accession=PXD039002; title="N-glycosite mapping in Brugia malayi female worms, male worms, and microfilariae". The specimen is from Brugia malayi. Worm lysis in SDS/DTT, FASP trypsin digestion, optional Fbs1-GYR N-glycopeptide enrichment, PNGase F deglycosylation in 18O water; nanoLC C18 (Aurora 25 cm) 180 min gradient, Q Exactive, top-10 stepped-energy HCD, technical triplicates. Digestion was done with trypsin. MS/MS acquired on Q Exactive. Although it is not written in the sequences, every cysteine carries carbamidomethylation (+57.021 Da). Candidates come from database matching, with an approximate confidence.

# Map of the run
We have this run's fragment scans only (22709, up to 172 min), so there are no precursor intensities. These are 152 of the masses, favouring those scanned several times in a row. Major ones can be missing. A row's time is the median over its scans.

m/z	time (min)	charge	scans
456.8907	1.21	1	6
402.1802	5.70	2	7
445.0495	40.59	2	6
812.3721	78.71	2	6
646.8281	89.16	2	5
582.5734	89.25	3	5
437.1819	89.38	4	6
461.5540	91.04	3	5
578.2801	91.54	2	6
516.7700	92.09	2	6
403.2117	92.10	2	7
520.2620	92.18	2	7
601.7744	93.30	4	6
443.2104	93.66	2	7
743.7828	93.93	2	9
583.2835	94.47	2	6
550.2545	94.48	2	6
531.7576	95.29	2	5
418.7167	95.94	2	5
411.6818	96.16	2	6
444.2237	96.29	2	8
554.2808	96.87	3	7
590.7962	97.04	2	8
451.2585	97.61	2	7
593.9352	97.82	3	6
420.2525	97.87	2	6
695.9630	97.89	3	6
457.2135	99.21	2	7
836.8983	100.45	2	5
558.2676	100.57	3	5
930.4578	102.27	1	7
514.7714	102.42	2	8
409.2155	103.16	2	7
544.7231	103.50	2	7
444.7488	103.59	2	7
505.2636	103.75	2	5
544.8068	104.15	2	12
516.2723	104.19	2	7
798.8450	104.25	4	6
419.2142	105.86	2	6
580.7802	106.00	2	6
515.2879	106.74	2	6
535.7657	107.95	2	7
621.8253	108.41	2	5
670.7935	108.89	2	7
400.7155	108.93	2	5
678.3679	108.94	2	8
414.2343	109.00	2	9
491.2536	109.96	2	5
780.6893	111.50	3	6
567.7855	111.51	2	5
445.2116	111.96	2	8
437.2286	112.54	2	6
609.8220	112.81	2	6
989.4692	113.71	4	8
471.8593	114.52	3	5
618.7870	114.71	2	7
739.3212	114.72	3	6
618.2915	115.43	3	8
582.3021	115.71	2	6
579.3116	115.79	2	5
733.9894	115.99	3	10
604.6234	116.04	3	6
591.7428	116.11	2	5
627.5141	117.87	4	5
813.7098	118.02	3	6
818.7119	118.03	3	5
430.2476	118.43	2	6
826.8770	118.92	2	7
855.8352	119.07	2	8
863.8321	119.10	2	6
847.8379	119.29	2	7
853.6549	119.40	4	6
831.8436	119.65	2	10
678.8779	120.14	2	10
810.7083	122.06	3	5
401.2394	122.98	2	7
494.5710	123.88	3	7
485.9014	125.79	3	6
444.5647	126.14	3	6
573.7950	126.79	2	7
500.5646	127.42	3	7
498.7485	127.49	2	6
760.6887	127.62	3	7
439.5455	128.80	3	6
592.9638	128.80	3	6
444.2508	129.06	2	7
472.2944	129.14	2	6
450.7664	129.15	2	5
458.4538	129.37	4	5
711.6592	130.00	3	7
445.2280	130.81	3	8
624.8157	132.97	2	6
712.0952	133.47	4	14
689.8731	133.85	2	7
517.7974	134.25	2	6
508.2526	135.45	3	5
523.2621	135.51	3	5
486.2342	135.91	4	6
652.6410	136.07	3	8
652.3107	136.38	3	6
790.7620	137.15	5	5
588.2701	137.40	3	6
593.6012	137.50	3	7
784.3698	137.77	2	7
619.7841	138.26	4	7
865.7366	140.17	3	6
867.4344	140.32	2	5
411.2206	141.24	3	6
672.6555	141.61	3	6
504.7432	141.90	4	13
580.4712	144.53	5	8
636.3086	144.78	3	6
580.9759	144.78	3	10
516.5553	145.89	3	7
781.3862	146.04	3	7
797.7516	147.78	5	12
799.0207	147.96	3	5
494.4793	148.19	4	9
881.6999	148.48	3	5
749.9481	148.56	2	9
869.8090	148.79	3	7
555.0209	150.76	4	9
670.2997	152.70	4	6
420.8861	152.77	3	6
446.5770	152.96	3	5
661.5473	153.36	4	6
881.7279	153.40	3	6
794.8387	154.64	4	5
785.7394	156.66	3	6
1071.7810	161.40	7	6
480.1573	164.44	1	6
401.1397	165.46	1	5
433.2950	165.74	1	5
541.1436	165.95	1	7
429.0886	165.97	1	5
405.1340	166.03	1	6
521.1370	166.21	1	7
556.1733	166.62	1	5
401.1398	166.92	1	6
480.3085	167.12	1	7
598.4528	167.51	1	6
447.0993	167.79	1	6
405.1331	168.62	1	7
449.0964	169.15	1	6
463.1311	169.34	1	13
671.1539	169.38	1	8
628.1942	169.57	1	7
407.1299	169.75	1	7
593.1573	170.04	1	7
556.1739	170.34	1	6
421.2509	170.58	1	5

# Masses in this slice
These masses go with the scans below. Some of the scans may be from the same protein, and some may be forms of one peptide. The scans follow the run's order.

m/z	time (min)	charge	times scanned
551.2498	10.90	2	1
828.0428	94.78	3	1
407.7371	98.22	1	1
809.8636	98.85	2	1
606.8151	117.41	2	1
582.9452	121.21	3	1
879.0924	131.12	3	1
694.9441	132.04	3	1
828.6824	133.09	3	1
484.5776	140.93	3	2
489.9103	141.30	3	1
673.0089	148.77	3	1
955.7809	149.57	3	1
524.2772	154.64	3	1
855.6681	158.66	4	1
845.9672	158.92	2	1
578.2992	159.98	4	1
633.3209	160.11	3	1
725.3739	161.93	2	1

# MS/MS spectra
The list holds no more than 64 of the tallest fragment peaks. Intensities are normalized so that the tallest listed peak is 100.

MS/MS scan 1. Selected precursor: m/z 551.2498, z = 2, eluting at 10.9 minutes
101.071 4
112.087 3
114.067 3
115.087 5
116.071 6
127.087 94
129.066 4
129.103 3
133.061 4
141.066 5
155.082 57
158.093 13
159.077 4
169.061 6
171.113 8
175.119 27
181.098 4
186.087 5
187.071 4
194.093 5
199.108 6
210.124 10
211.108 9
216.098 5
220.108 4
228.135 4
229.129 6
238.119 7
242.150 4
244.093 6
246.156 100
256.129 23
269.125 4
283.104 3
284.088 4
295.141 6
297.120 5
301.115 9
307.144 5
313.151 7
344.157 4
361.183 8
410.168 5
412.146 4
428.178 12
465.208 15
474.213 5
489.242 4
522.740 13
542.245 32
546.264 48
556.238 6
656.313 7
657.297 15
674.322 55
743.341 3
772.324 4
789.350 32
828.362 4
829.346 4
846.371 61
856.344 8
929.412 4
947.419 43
Fragment assignments: -
Call: unknown

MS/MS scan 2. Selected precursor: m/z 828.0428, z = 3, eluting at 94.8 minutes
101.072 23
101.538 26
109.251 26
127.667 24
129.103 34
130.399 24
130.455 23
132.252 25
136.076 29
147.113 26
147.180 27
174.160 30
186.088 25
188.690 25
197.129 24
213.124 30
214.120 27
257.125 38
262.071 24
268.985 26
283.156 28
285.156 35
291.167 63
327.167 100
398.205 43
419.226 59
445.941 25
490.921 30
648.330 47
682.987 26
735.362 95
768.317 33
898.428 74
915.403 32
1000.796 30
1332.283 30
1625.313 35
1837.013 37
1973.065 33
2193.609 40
Fragment assignments:
147.113  y1+
291.167  y3+
419.226  y5+
648.330  y8+
735.362  y9+
898.428  y10+
213.124  b2+
327.167  b4+
398.205  b5+
129.103  y1-H2O+
186.088  int. GGA
214.120  int. VGG
257.125  int. GAQ
285.156  int. VGGA
101.072  Imm-Q
136.076  Imm-Y
Call: [+42.0106]-AVGGAQQMELDDAQQYSGTAGASGK
Confidence in the match: 90%
Source protein: BMA-RBX-1 (bma-rbx-1, A0A0J9YAX1)

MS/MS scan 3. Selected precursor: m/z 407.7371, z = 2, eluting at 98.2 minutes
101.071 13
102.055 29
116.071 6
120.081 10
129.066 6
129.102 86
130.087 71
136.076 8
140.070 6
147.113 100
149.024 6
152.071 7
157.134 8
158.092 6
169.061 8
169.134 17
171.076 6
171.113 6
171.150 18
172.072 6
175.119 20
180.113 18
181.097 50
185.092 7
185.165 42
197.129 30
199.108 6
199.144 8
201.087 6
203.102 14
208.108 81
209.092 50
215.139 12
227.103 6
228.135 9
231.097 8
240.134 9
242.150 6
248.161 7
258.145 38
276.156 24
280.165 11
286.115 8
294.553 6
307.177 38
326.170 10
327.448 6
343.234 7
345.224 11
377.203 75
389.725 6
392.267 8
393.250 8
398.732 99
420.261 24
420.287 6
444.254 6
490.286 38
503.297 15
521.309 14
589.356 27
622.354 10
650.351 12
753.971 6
Fragment assignments:
147.113  y1+
276.156  y2+
377.203  y3+
490.286  y4+
589.356  y5+
129.102  y1-H2O+
130.087  y1-NH3+
258.145  y2-H2O+
208.108  b2-H2O+
209.092  b2-NH3+
307.177  b3-H2O+
420.261  b4-H2O+
521.309  b5-H2O+
650.351  b6-H2O+
101.071  a1+
398.732  p-H2O++
169.134  int. PV-CO
197.129  int. PV
203.102  int. TE-CO
215.139  int. IT
231.097  int. TE
102.055  Imm-E
Call: QPVITEK
Confidence in the match: 95%
Source protein: Bm12983 (Bm12983, A0A0J9Y6B5)

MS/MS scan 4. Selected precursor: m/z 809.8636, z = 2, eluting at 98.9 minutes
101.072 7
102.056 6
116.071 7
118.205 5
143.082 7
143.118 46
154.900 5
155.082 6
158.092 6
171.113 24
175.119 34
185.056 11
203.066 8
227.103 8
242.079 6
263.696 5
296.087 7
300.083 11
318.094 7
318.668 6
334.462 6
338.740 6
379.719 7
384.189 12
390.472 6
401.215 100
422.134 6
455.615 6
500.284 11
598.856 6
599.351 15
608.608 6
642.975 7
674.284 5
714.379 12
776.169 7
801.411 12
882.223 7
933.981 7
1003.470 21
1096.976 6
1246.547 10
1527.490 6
Fragment assignments:
175.119  y1+
401.215  y3+
500.284  y4+
599.351  y5+
714.379  y6+
801.411  y7+
1003.470  y9+
1246.547  y11+
171.113  b2+
158.092  y1-NH3+
384.189  y3-NH3+
143.118  a2+
185.056  int. DS-H2O
203.066  int. DS
227.103  int. PE
300.083  int. DSD-H2O
318.094  int. DSD
101.072  Imm-Q
102.056  Imm-E
Call: GIDSDQSDSDVVPER
Confidence in the match: 99%
Source protein: Bm12983 (Bm12983, A0A0J9Y6B5)

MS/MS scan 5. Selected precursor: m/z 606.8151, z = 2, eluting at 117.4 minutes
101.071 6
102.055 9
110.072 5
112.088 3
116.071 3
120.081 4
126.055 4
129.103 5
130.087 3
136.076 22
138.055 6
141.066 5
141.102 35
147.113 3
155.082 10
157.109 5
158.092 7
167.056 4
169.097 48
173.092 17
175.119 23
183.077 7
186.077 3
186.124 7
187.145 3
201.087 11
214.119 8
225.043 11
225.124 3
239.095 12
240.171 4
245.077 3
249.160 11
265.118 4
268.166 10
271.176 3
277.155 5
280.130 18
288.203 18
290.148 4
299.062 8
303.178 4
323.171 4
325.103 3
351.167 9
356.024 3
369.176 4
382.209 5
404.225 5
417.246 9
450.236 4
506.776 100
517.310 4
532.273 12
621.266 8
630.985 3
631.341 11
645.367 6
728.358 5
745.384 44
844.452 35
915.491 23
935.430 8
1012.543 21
Fragment assignments:
175.119  y1+
288.203  y2+
417.246  y3+
532.273  y4+
631.341  y5+
745.384  y6+
844.452  y7+
915.491  y8+
1012.543  y9+
506.776  y9++
201.087  b2+
369.176  b4+
157.109  y1-H2O+
158.092  y1-NH3+
271.176  y2-NH3+
728.358  y6-NH3+
183.077  b2-H2O+
280.130  b3-H2O+
351.167  b4-H2O+
450.236  b5-H2O+
102.055  a1+
173.092  a2+
141.102  int. AP-CO
169.097  int. AP
186.124  int. VN-CO
214.119  int. VN
245.077  int. DE
268.166  int. PAV
382.209  int. PAVN
112.088  Imm-R-NH3
Call: EAPAVNVDELR
Confidence in the match: 99%
Source protein: Bm13903 (Bm13903, A0A0H5SA45)

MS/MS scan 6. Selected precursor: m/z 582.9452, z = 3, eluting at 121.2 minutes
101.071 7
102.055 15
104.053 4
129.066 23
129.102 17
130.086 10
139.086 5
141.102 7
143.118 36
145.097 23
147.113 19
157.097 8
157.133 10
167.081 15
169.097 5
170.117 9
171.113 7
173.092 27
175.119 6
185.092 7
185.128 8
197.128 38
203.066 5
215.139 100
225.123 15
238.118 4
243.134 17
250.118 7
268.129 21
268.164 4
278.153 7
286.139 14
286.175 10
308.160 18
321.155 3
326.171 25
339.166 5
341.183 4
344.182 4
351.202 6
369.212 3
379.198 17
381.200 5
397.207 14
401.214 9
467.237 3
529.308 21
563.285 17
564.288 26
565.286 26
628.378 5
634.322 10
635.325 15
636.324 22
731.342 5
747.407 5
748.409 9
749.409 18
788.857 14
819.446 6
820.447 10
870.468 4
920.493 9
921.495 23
Compared with scan 4, this peptide measures about 128.10 Da heavier. The peaks in common include that scan's b2+. Shifted by that mass: that scan's y3+ to 529.308 (y4+ here), y4+ to 628.378 (y5+ here).
Fragment assignments:
147.113  y1+
529.308  y4+
628.378  y5+
731.342  y13++
788.857  y14++
171.113  b2+
286.139  b3+
129.102  y1-H2O+
130.086  y1-NH3+
268.129  b3-H2O+
143.118  a2+
101.071  Imm-Q
102.055  Imm-E
Call: GIDSDQSDSDVVPERK
Confidence in the match: 90%
Source protein: Bm12983 (Bm12983, A0A0J9Y6B5)

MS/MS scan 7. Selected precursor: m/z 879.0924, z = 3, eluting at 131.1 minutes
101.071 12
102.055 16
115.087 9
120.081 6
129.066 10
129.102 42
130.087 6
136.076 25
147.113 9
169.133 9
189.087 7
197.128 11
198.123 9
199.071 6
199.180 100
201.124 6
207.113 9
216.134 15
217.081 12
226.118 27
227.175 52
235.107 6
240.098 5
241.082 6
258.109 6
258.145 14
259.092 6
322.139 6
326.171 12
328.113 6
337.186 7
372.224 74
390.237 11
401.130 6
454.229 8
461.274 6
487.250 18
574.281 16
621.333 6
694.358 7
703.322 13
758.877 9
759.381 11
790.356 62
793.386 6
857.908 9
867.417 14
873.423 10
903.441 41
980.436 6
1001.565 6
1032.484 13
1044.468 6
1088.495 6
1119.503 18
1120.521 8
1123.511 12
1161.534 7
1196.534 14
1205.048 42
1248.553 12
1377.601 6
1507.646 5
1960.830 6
Fragment assignments:
147.113  y1+
372.224  y3+
487.250  y4+
574.281  y5+
703.322  y6+
790.356  y7+
903.441  y8+
1032.484  y9+
1119.503  y10+
1248.553  y11+
1377.601  y12+
980.436  y17++
1123.511  y20++
1205.048  y21++
227.175  b2+
390.237  b3+
461.274  b4+
1001.565  b9+
694.358  b12++
758.877  b13++
129.102  y1-H2O+
130.087  y1-NH3+
258.145  y2-NH3+
1196.534  y21-NH3++
793.386  b14-H2O++
857.908  b15-H2O++
199.180  a2+
873.423  p-NH3+++
169.133  int. PV-CO
189.087  int. ES-CO
197.128  int. PV
198.123  int. PQ-CO
199.071  int. ES-H2O
201.124  int. IS
207.113  int. YA-CO
216.134  int. SK
217.081  int. ES
226.118  int. PQ
235.107  int. YA
240.098  int. EQ-H2O
241.082  int. EE-H2O
258.109  int. EQ
259.092  int. EE
322.139  int. YAS
326.171  int. PVE
454.229  int. PVEQ
101.071  Imm-Q
102.055  Imm-E
136.076  Imm-Y
759.381  b13++ isotope
Call: IIYASKPVEQEEESEISESDPQK
Confidence in the match: 99%
Source protein: Bm12983 (Bm12983, A0A0J9Y6B5)

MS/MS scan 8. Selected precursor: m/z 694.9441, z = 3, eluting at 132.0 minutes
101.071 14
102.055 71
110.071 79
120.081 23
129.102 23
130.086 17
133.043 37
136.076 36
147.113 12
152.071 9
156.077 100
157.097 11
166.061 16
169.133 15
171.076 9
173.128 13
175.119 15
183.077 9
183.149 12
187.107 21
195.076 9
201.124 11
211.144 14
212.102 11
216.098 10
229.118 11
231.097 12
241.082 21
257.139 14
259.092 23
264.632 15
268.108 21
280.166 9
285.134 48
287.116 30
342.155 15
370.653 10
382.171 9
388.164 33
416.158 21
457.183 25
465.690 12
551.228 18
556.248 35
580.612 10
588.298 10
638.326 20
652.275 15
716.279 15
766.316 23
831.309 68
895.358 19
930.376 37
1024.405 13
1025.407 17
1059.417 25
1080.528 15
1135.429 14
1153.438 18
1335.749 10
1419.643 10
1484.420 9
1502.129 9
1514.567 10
Fragment assignments:
156.077  y1+
287.116  y2+
388.164  y3+
551.228  y4+
652.275  y5+
766.316  y6+
895.358  y7+
1024.405  y8+
1153.438  y9+
285.134  b2+
342.155  b3+
457.183  b4+
556.248  b5+
716.279  b6+
831.309  b7+
416.158  b7++
930.376  b8+
465.690  b8++
1059.417  b9+
1135.429  y9-H2O+
257.139  a2+
201.124  int. VE-CO
216.098  int. NT
229.118  int. VE
231.097  int. EE-CO
241.082  int. EE-H2O
259.092  int. EE
102.055  Imm-E
110.071  Imm-H
120.081  Imm-F
133.043  Imm-C(cam)
136.076  Imm-Y
1025.407  y8+ isotope
Call: FHGDVCDVEEENTYTMH
Confidence in the match: 99%
Source protein: type I protein arginine methyltransferase (bma-prmt-1, A0A0H5RZE2)

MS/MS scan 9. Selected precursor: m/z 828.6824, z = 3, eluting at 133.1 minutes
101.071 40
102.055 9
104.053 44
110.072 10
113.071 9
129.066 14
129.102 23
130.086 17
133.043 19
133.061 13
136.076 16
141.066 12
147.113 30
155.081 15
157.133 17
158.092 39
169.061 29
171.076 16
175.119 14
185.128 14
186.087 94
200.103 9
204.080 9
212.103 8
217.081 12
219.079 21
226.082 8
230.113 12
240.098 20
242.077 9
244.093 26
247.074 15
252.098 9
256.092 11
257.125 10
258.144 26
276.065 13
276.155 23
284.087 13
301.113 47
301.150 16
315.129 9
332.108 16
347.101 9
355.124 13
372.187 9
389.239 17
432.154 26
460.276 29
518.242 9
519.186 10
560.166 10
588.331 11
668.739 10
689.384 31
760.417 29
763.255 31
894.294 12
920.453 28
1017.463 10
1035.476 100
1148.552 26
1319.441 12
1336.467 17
Fragment assignments:
147.113  y1+
276.155  y2+
389.239  y3+
460.276  y4+
588.331  y5+
689.384  y6+
760.417  y7+
920.453  y8+
1035.476  y9+
518.242  y9++
1148.552  y10+
186.087  b2+
301.113  b3+
432.154  b4+
519.186  b5+
763.255  b7+
894.294  b8+
1336.467  b12+
129.102  y1-H2O+
130.086  y1-NH3+
258.144  y2-H2O+
1017.463  y9-H2O+
169.061  b2-NH3+
284.087  b3-NH3+
1319.441  b12-NH3+
158.092  a2+
157.133  int. AI-CO
185.128  int. AI
200.103  int. QA
212.103  int. TQ-H2O
217.081  int. SE
219.079  int. MS
230.113  int. TQ
244.093  int. QD
247.074  int. DM
257.125  int. QQ
276.065  int. DC
301.150  int. ATQ
315.129  int. QDA
332.108  int. SED
347.101  int. DCA
372.187  int. ATQA
101.071  Imm-Q
102.055  Imm-E
104.053  Imm-M
133.043  Imm-C(cam)
Call: NADMSEDMQQDAIDCATQALEK
Confidence in the match: 99%
Source protein: Dynein light chain (bma-dlc-1, A0A0K0J050)

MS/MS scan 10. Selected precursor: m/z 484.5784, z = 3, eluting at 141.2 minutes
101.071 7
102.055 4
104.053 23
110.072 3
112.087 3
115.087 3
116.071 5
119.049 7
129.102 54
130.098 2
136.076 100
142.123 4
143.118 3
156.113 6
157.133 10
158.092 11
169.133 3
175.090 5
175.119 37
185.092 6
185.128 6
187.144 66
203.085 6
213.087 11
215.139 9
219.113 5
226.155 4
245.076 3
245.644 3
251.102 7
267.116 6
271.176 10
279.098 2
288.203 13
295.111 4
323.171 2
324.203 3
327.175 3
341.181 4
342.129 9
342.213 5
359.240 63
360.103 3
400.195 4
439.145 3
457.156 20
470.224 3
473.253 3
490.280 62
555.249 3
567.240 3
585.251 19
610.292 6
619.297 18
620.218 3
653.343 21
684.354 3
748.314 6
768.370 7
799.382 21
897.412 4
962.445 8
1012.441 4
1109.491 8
Fragment assignments:
175.119  y1+
288.203  y2+
359.240  y3+
490.280  y4+
245.644  y4++
653.343  y5+
327.175  y5++
768.370  y6+
897.412  y7+
1012.441  y8+
1109.491  y9+
555.249  y9++
619.297  y10++
215.139  b2+
684.354  b6+
799.382  b7+
400.195  b7++
962.445  b8+
158.092  y1-NH3+
271.176  y2-NH3+
342.213  y3-NH3+
473.253  y4-NH3+
610.292  y10-H2O++
187.144  a2+
157.133  int. AL-CO
175.090  int. MA-CO
185.092  int. PD-CO
185.128  int. AL
203.085  int. MA
213.087  int. PD
226.155  int. KP
245.076  int. DE
251.102  int. DY-CO
267.116  int. YM-CO
279.098  int. DY
295.111  int. YM
341.181  int. KPD
342.129  int. PDE
360.103  int. DED
457.156  int. PDED
470.224  int. KPDE
620.218  int. PDEDY
102.055  Imm-E
104.053  Imm-M
112.087  Imm-R-NH3
136.076  Imm-Y
Call: TIKPDEDYMALR
Confidence in the match: 99%
Source protein: Galectin (bma-lec-4, A0A0K0J7D1)

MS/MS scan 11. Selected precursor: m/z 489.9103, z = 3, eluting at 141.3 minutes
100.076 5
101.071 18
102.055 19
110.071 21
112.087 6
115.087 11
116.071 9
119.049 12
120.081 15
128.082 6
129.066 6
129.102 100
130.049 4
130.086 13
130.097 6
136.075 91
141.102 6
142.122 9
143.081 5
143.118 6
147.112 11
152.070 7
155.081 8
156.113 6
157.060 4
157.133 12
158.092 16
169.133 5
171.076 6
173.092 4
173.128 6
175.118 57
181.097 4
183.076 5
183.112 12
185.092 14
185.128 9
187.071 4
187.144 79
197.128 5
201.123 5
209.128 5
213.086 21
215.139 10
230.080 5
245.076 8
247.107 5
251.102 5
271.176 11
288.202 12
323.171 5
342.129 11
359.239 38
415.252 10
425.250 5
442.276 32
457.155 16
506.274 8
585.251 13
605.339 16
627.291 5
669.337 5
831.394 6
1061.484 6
Relative to scan 10, this peptide measures about 16.00 Da heavier. Shared peaks include that scan's b2+, y1+, y2+ and y3+. Shifted by that mass, divided by the ion's charge: scan 10's y4+ to 506.274, y5+ to 669.337, y10++ to 627.291.
Fragment assignments:
175.118  y1+
288.202  y2+
359.239  y3+
506.274  y4+
669.337  y5+
627.291  y10++
215.139  b2+
158.092  y1-NH3+
271.176  y2-NH3+
442.276  y4-CH4SO+
605.339  y5-CH4SO+
1061.484  y9-CH4SO+
197.128  b2-H2O+
187.144  a2+
342.129  int. PDE
457.155  int. PDED
102.055  Imm-E
112.087  Imm-R-NH3
136.075  Imm-Y
Call: TIKPDEDYM[+15.9949]ALR
Confidence in the match: 99%
Source protein: Galectin (bma-lec-4, A0A0K0J7D1)

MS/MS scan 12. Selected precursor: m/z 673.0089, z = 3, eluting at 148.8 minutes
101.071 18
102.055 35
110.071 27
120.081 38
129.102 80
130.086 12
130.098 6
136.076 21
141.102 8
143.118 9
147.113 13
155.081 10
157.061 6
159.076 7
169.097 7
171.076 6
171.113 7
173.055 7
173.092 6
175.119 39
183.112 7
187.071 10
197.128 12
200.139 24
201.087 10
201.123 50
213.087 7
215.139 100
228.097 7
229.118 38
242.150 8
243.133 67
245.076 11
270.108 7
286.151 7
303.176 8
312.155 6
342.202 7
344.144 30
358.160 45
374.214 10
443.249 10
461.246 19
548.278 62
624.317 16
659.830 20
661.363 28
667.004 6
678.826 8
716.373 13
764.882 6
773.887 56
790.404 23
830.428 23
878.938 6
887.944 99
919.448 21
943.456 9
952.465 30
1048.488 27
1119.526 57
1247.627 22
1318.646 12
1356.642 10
Fragment assignments:
175.119  y1+
303.176  y2+
374.214  y3+
461.246  y4+
548.278  y5+
661.363  y6+
790.404  y7+
919.448  y8+
1048.488  y9+
1119.526  y10+
1247.627  y11+
624.317  y11++
1318.646  y12+
659.830  y12++
716.373  y13++
773.887  y14++
830.428  y15++
887.944  y16++
952.465  y17++
243.133  b2+
358.160  b3+
1356.642  b12+
678.826  b12++
286.151  y2-NH3+
764.882  y14-H2O++
878.938  y16-H2O++
943.456  y17-H2O++
215.139  a2+
667.004  p-H2O+++
159.076  int. SA
173.092  int. AE-CO
183.112  int. LS-H2O
200.139  int. AK
201.087  int. AE
201.123  int. LS
229.118  int. DI
245.076  int. ED
342.202  int. IDL
344.144  int. DID
101.071  Imm-Q
102.055  Imm-E
Call: LEDIDLAKAEEELSSAQR
Confidence in the match: 99%
Source protein: Bm13903 (Bm13903, A0A0H5SA45)

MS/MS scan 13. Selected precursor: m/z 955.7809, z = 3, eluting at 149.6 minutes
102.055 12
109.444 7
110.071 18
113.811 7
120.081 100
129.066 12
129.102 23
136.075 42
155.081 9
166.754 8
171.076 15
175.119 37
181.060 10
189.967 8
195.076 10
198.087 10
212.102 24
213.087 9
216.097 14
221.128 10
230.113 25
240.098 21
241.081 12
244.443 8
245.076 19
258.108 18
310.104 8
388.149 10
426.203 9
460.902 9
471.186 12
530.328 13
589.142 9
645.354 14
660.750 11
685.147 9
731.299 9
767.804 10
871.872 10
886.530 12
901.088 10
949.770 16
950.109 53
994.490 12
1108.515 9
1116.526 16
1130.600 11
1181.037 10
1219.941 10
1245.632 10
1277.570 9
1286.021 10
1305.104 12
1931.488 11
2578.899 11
Fragment assignments:
175.119  y1+
530.328  y4+
645.354  y5+
886.530  y7+
1130.600  y9+
1245.632  y10+
994.490  y17++
1116.526  y19++
258.108  b2+
1277.570  b11+
240.098  b2-H2O+
241.081  b2-NH3+
388.149  b3-NH3+
731.299  b6-H2O+
230.113  a2+
949.770  p-H2O+++
950.109  p-NH3+++
198.087  int. NT-H2O
216.097  int. NT
245.076  int. DE
102.055  Imm-E
120.081  Imm-F
Call: QEFTQDEANTIEDVDEDKIDEIIR
Confidence in the match: 90%
Source protein: Bm3063 (Bm3063, A0A0J9Y4R8)

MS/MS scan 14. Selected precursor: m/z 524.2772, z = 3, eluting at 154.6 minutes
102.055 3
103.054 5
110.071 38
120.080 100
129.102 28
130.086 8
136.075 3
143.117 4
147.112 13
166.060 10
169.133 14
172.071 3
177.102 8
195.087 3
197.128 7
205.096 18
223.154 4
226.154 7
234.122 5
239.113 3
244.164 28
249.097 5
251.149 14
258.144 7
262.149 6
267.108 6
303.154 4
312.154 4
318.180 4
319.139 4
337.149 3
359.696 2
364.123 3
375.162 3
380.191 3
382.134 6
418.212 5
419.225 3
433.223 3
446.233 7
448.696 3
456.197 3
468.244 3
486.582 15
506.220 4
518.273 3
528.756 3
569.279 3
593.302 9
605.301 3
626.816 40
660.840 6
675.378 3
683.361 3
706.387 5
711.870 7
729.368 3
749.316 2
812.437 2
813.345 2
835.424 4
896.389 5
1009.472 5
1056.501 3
Fragment assignments:
147.112  y1+
446.233  y4+
593.302  y5+
706.387  y6+
835.424  y7+
418.212  y7++
660.840  y11++
729.368  y12++
486.582  y12+++
251.149  b2+
380.191  b3+
433.223  b7++
129.102  y1-H2O+
130.086  y1-NH3+
258.144  y2-NH3+
605.301  b5-H2O+
303.154  b5-H2O++
359.696  b6-H2O++
223.154  a2+
518.273  p-H2O+++
172.071  int. GN
177.102  int. FG-CO
205.096  int. FG
239.113  int. HE-CO
249.097  int. HE-H2O
267.108  int. HE
318.180  int. IFG
319.139  int. FGN
364.123  int. HED-H2O
382.134  int. HED
102.055  Imm-E
110.071  Imm-H
120.080  Imm-F
Call: IHEDKLEIFGNQK
Confidence in the match: 99%
Source protein: Galectin (bma-lec-4, A0A0K0J7D1)

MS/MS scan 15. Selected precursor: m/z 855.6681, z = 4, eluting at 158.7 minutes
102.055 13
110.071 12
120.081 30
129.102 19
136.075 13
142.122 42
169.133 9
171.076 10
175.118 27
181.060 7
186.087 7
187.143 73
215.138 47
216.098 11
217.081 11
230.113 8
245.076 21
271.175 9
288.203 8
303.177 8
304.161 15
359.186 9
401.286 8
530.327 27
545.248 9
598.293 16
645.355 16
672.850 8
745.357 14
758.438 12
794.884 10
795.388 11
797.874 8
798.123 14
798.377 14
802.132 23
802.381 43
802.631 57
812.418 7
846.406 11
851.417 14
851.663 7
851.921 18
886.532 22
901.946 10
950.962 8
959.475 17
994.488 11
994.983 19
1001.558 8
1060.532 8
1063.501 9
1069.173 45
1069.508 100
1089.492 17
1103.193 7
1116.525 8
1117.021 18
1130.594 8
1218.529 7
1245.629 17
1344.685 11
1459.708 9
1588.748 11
Compared with scan 13, this peptide measures about 554.32 Da heavier. The peaks in common include that scan's y1+, y4+, y5+, y7+, y9+, y10+, y17++ and y19++. Moved by the same mass: scan 13's b2+ to 812.418 (b7+ here).
Fragment assignments:
175.118  y1+
288.203  y2+
401.286  y3+
530.327  y4+
645.355  y5+
758.438  y6+
886.532  y7+
1001.558  y8+
1130.594  y9+
1245.629  y10+
1344.685  y11+
672.850  y11++
1459.708  y12+
1588.748  y13+
794.884  y13++
851.417  y14++
901.946  y15++
994.488  y17++
1116.525  y19++
1069.173  y27+++
802.132  y27++++
215.138  b2+
812.418  b7+
1060.532  b9+
271.175  y2-NH3+
795.388  b7-NH3+
187.143  a2+
186.087  int. AN
216.098  int. NT
217.081  int. DE-CO
230.113  int. TQ
245.076  int. DE
598.293  int. PSRQE
745.357  int. PSRQEF
102.055  Imm-E
120.081  Imm-F
802.381  y27++++ isotope
802.631  y27++++ 2nd isotope
851.921  y14++ isotope
994.983  y17++ isotope
1069.508  y27+++ isotope
1117.021  y19++ isotope
Call: ITPSRQEFTQDEANTIEDVDEDKIDEIIR
Confidence in the match: 99%
Source protein: Bm3063 (Bm3063, A0A0J9Y4R8)

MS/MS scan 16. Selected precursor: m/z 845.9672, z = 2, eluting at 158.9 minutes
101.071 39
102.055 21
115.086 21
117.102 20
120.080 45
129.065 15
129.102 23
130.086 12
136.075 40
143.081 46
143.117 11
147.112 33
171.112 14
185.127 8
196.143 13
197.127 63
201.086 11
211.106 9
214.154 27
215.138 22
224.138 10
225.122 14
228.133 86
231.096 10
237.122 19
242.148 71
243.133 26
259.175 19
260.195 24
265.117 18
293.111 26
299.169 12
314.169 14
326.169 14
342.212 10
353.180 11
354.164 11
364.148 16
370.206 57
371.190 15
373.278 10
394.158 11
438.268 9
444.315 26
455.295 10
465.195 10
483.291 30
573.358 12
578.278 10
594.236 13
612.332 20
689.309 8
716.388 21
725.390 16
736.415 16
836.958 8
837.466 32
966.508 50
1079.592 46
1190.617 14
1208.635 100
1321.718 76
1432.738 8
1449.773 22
Fragment assignments:
147.112  y1+
260.195  y2+
373.278  y3+
444.315  y4+
573.358  y5+
736.415  y6+
837.466  y7+
966.508  y8+
1079.592  y9+
1208.635  y10+
1321.718  y11+
1449.773  y12+
725.390  y12++
143.081  b2+
242.148  b3+
370.206  b4+
483.291  b5+
612.332  b6+
129.102  y1-H2O+
130.086  y1-NH3+
1190.617  y10-H2O+
1432.738  y12-NH3+
716.388  y12-H2O++
224.138  b3-H2O+
353.180  b4-NH3+
115.086  a2+
214.154  a3+
342.212  a4+
455.295  a5+
836.958  p-H2O++
143.117  int. AV-CO
171.112  int. AV
185.127  int. AL
201.086  int. EA
215.138  int. IE-CO
225.122  int. IE-H2O
228.133  int. VQ
231.096  int. ET
237.122  int. TY-CO
243.133  int. IE
265.117  int. TY
293.111  int. YE
299.169  int. AVQ
314.169  int. EAL
364.148  int. YEA
371.190  int. QIE
394.158  int. ETY
465.195  int. TYEA
101.071  Imm-Q
102.055  Imm-E
136.075  Imm-Y
Call: AAVQIEIETYEALIK
Confidence in the match: 99%
Source protein: Bm13903 (Bm13903, A0A0H5SA45)

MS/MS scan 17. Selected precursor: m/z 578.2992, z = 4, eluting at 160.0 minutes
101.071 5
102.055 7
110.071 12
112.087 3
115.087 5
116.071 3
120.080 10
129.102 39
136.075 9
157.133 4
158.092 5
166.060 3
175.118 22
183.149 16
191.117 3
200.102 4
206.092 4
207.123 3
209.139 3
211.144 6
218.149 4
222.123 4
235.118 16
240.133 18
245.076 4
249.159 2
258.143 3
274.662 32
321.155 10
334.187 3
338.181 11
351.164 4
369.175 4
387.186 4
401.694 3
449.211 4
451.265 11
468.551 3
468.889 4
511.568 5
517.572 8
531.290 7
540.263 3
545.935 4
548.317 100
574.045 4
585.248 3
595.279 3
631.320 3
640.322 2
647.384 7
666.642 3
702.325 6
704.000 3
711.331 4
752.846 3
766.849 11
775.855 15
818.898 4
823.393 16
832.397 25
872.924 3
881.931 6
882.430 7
Fragment assignments:
175.118  y1+
338.181  y2+
451.265  y3+
548.317  y4+
274.662  y4++
647.384  y5+
258.143  b2+
387.186  b3+
711.331  b12++
775.855  b13++
517.572  b13+++
832.397  b14++
881.931  b15++
158.092  y1-NH3+
321.155  y2-NH3+
531.290  y4-NH3+
240.133  b2-H2O+
369.175  b3-H2O+
585.248  b5-H2O+
595.279  b10-H2O++
702.325  b12-H2O++
766.849  b13-H2O++
823.393  b14-H2O++
872.924  b15-H2O++
102.055  a1+
574.045  p-NH3++++
183.149  int. PI-CO
207.123  int. PH-CO
211.144  int. PI
235.118  int. PH
245.076  int. DE
334.187  int. PHV
449.211  int. PHVD
101.071  Imm-Q
110.071  Imm-H
112.087  Imm-R-NH3
136.075  Imm-Y
882.430  b15++ isotope
Call: EKETDQNKPHVDEIVPIYR
Confidence in the match: 99%
Source protein: GOLD domain-containing protein (Bm17766, A0A4E9FQG6)

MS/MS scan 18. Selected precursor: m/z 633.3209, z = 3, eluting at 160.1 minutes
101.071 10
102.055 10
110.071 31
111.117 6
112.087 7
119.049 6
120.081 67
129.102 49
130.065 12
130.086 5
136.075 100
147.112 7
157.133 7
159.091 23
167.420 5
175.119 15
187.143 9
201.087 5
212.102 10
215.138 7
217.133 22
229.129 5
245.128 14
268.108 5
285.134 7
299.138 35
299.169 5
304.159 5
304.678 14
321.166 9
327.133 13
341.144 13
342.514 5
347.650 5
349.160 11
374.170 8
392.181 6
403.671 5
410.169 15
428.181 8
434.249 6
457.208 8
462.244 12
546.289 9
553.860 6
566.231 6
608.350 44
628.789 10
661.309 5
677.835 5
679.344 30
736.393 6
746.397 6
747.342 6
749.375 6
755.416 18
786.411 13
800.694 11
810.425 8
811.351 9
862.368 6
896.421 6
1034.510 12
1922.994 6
Fragment assignments:
147.112  y1+
608.350  y6+
304.678  y6++
755.416  y7+
679.344  y12++
786.411  y14++
327.133  b2+
428.181  b3+
129.102  y1-H2O+
130.086  y1-NH3+
410.169  b3-H2O+
896.421  b7-H2O+
299.138  a2+
187.143  int. TL-CO
212.102  int. PGG
215.138  int. TL
217.133  int. PF-CO
245.128  int. PF
349.160  int. PGGH
374.170  int. PFE
462.244  int. PGGHL
101.071  Imm-Q
102.055  Imm-E
110.071  Imm-H
120.081  Imm-F
136.075  Imm-Y
Call: YYTLPFETQFPGGHLK
Confidence in the match: 90%
Source protein: Galectin (bma-lec-4, A0A0K0J7D1)

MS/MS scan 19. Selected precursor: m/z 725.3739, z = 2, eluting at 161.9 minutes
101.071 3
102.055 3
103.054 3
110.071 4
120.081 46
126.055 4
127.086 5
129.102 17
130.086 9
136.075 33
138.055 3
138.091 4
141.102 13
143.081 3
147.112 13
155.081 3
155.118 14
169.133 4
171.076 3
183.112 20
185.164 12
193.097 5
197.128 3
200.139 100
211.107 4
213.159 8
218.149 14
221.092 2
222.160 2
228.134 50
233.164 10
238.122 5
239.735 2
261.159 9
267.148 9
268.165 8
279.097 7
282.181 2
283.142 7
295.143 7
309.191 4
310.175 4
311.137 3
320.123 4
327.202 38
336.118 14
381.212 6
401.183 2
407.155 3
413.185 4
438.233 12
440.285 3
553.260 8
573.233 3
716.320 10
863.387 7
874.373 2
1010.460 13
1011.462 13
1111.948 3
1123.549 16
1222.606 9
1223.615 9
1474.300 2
Fragment assignments:
147.112  y1+
218.149  y2+
381.212  y3+
438.233  y4+
553.260  y5+
716.320  y6+
863.387  y7+
1010.460  y8+
1123.549  y9+
1222.606  y10+
228.134  b2+
327.202  b3+
440.285  b4+
129.102  y1-H2O+
130.086  y1-NH3+
211.107  b2-NH3+
309.191  b3-H2O+
310.175  b3-NH3+
200.139  a2+
185.164  int. LV-CO
193.097  int. GY-CO
213.159  int. LV
221.092  int. GY
233.164  int. IF-CO
261.159  int. IF
267.148  int. FF-CO
279.097  int. YD
283.142  int. FY-CO
295.143  int. FF
311.137  int. FY
336.118  int. YDG
407.155  int. DGYA
573.233  int. FFYD
120.081  Imm-F
136.075  Imm-Y
1011.462  y8+ isotope
1223.615  y10+ isotope
Call: NLVIFFYDGYAK
Confidence in the match: 99%
Source protein: Bm3063 (Bm3063, A0A0J9Y4R8)

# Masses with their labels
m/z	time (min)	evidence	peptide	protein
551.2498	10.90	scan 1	unknown	-
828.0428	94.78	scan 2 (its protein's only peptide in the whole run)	[+42.0106]-AVGGAQQMELDDAQQYSGTAGASGK	bma-rbx-1 (rests on one peptide)
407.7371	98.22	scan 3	QPVITEK	Bm12983 (A0A0J9Y6B5)
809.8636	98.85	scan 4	GIDSDQSDSDVVPER	Bm12983 (A0A0J9Y6B5)
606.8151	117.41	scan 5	EAPAVNVDELR	Bm13903 (A0A0H5SA45)
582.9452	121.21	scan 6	GIDSDQSDSDVVPERK	Bm12983 (A0A0J9Y6B5)
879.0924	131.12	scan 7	IIYASKPVEQEEESEISESDPQK	Bm12983 (A0A0J9Y6B5)
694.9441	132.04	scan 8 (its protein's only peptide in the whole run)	FHGDVCDVEEENTYTMH	bma-prmt-1 (rests on one peptide)
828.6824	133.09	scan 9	NADMSEDMQQDAIDCATQALEK	bma-dlc-1
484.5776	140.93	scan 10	TIKPDEDYMALR	bma-lec-4
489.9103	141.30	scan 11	TIKPDEDYM[+15.9949]ALR	bma-lec-4
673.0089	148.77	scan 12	LEDIDLAKAEEELSSAQR	Bm13903 (A0A0H5SA45)
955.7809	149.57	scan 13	QEFTQDEANTIEDVDEDKIDEIIR	Bm3063 (A0A0J9Y4R8)
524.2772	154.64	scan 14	IHEDKLEIFGNQK	bma-lec-4
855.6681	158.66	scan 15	ITPSRQEFTQDEANTIEDVDEDKIDEIIR	Bm3063 (A0A0J9Y4R8)
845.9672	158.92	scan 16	AAVQIEIETYEALIK	Bm13903 (A0A0H5SA45)
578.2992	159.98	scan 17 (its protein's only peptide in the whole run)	EKETDQNKPHVDEIVPIYR	GOLD domain-containing protein (A0A4E9FQG6) (rests on one peptide)
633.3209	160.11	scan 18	YYTLPFETQFPGGHLK	bma-lec-4
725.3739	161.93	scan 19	NLVIFFYDGYAK	Bm3063 (A0A0J9Y4R8)

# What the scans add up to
- Scans 3, 4, 6 and 7: 4 peptides of Bm12983 (Bm12983, A0A0J9Y6B5). These scans cover residues 313-319, 383-398 and 449-471 of its 538 residues.
- Scans 5, 12 and 16: 3 peptides of Bm13903 (Bm13903, A0A0H5SA45). These scans cover residues 89-99, 182-199 and 211-225 of its 232 residues.
- Scans 10, 11, 14 and 18: 3 peptides of Galectin (bma-lec-4, A0A0K0J7D1). These scans cover residues 131-143, 177-192 and 286-297 of its 311 residues.
- Scans 13, 15 and 19: 3 peptides of Bm3063 (Bm3063, A0A0J9Y4R8). These scans cover residues 55-83 and 88-99 of its 362 residues.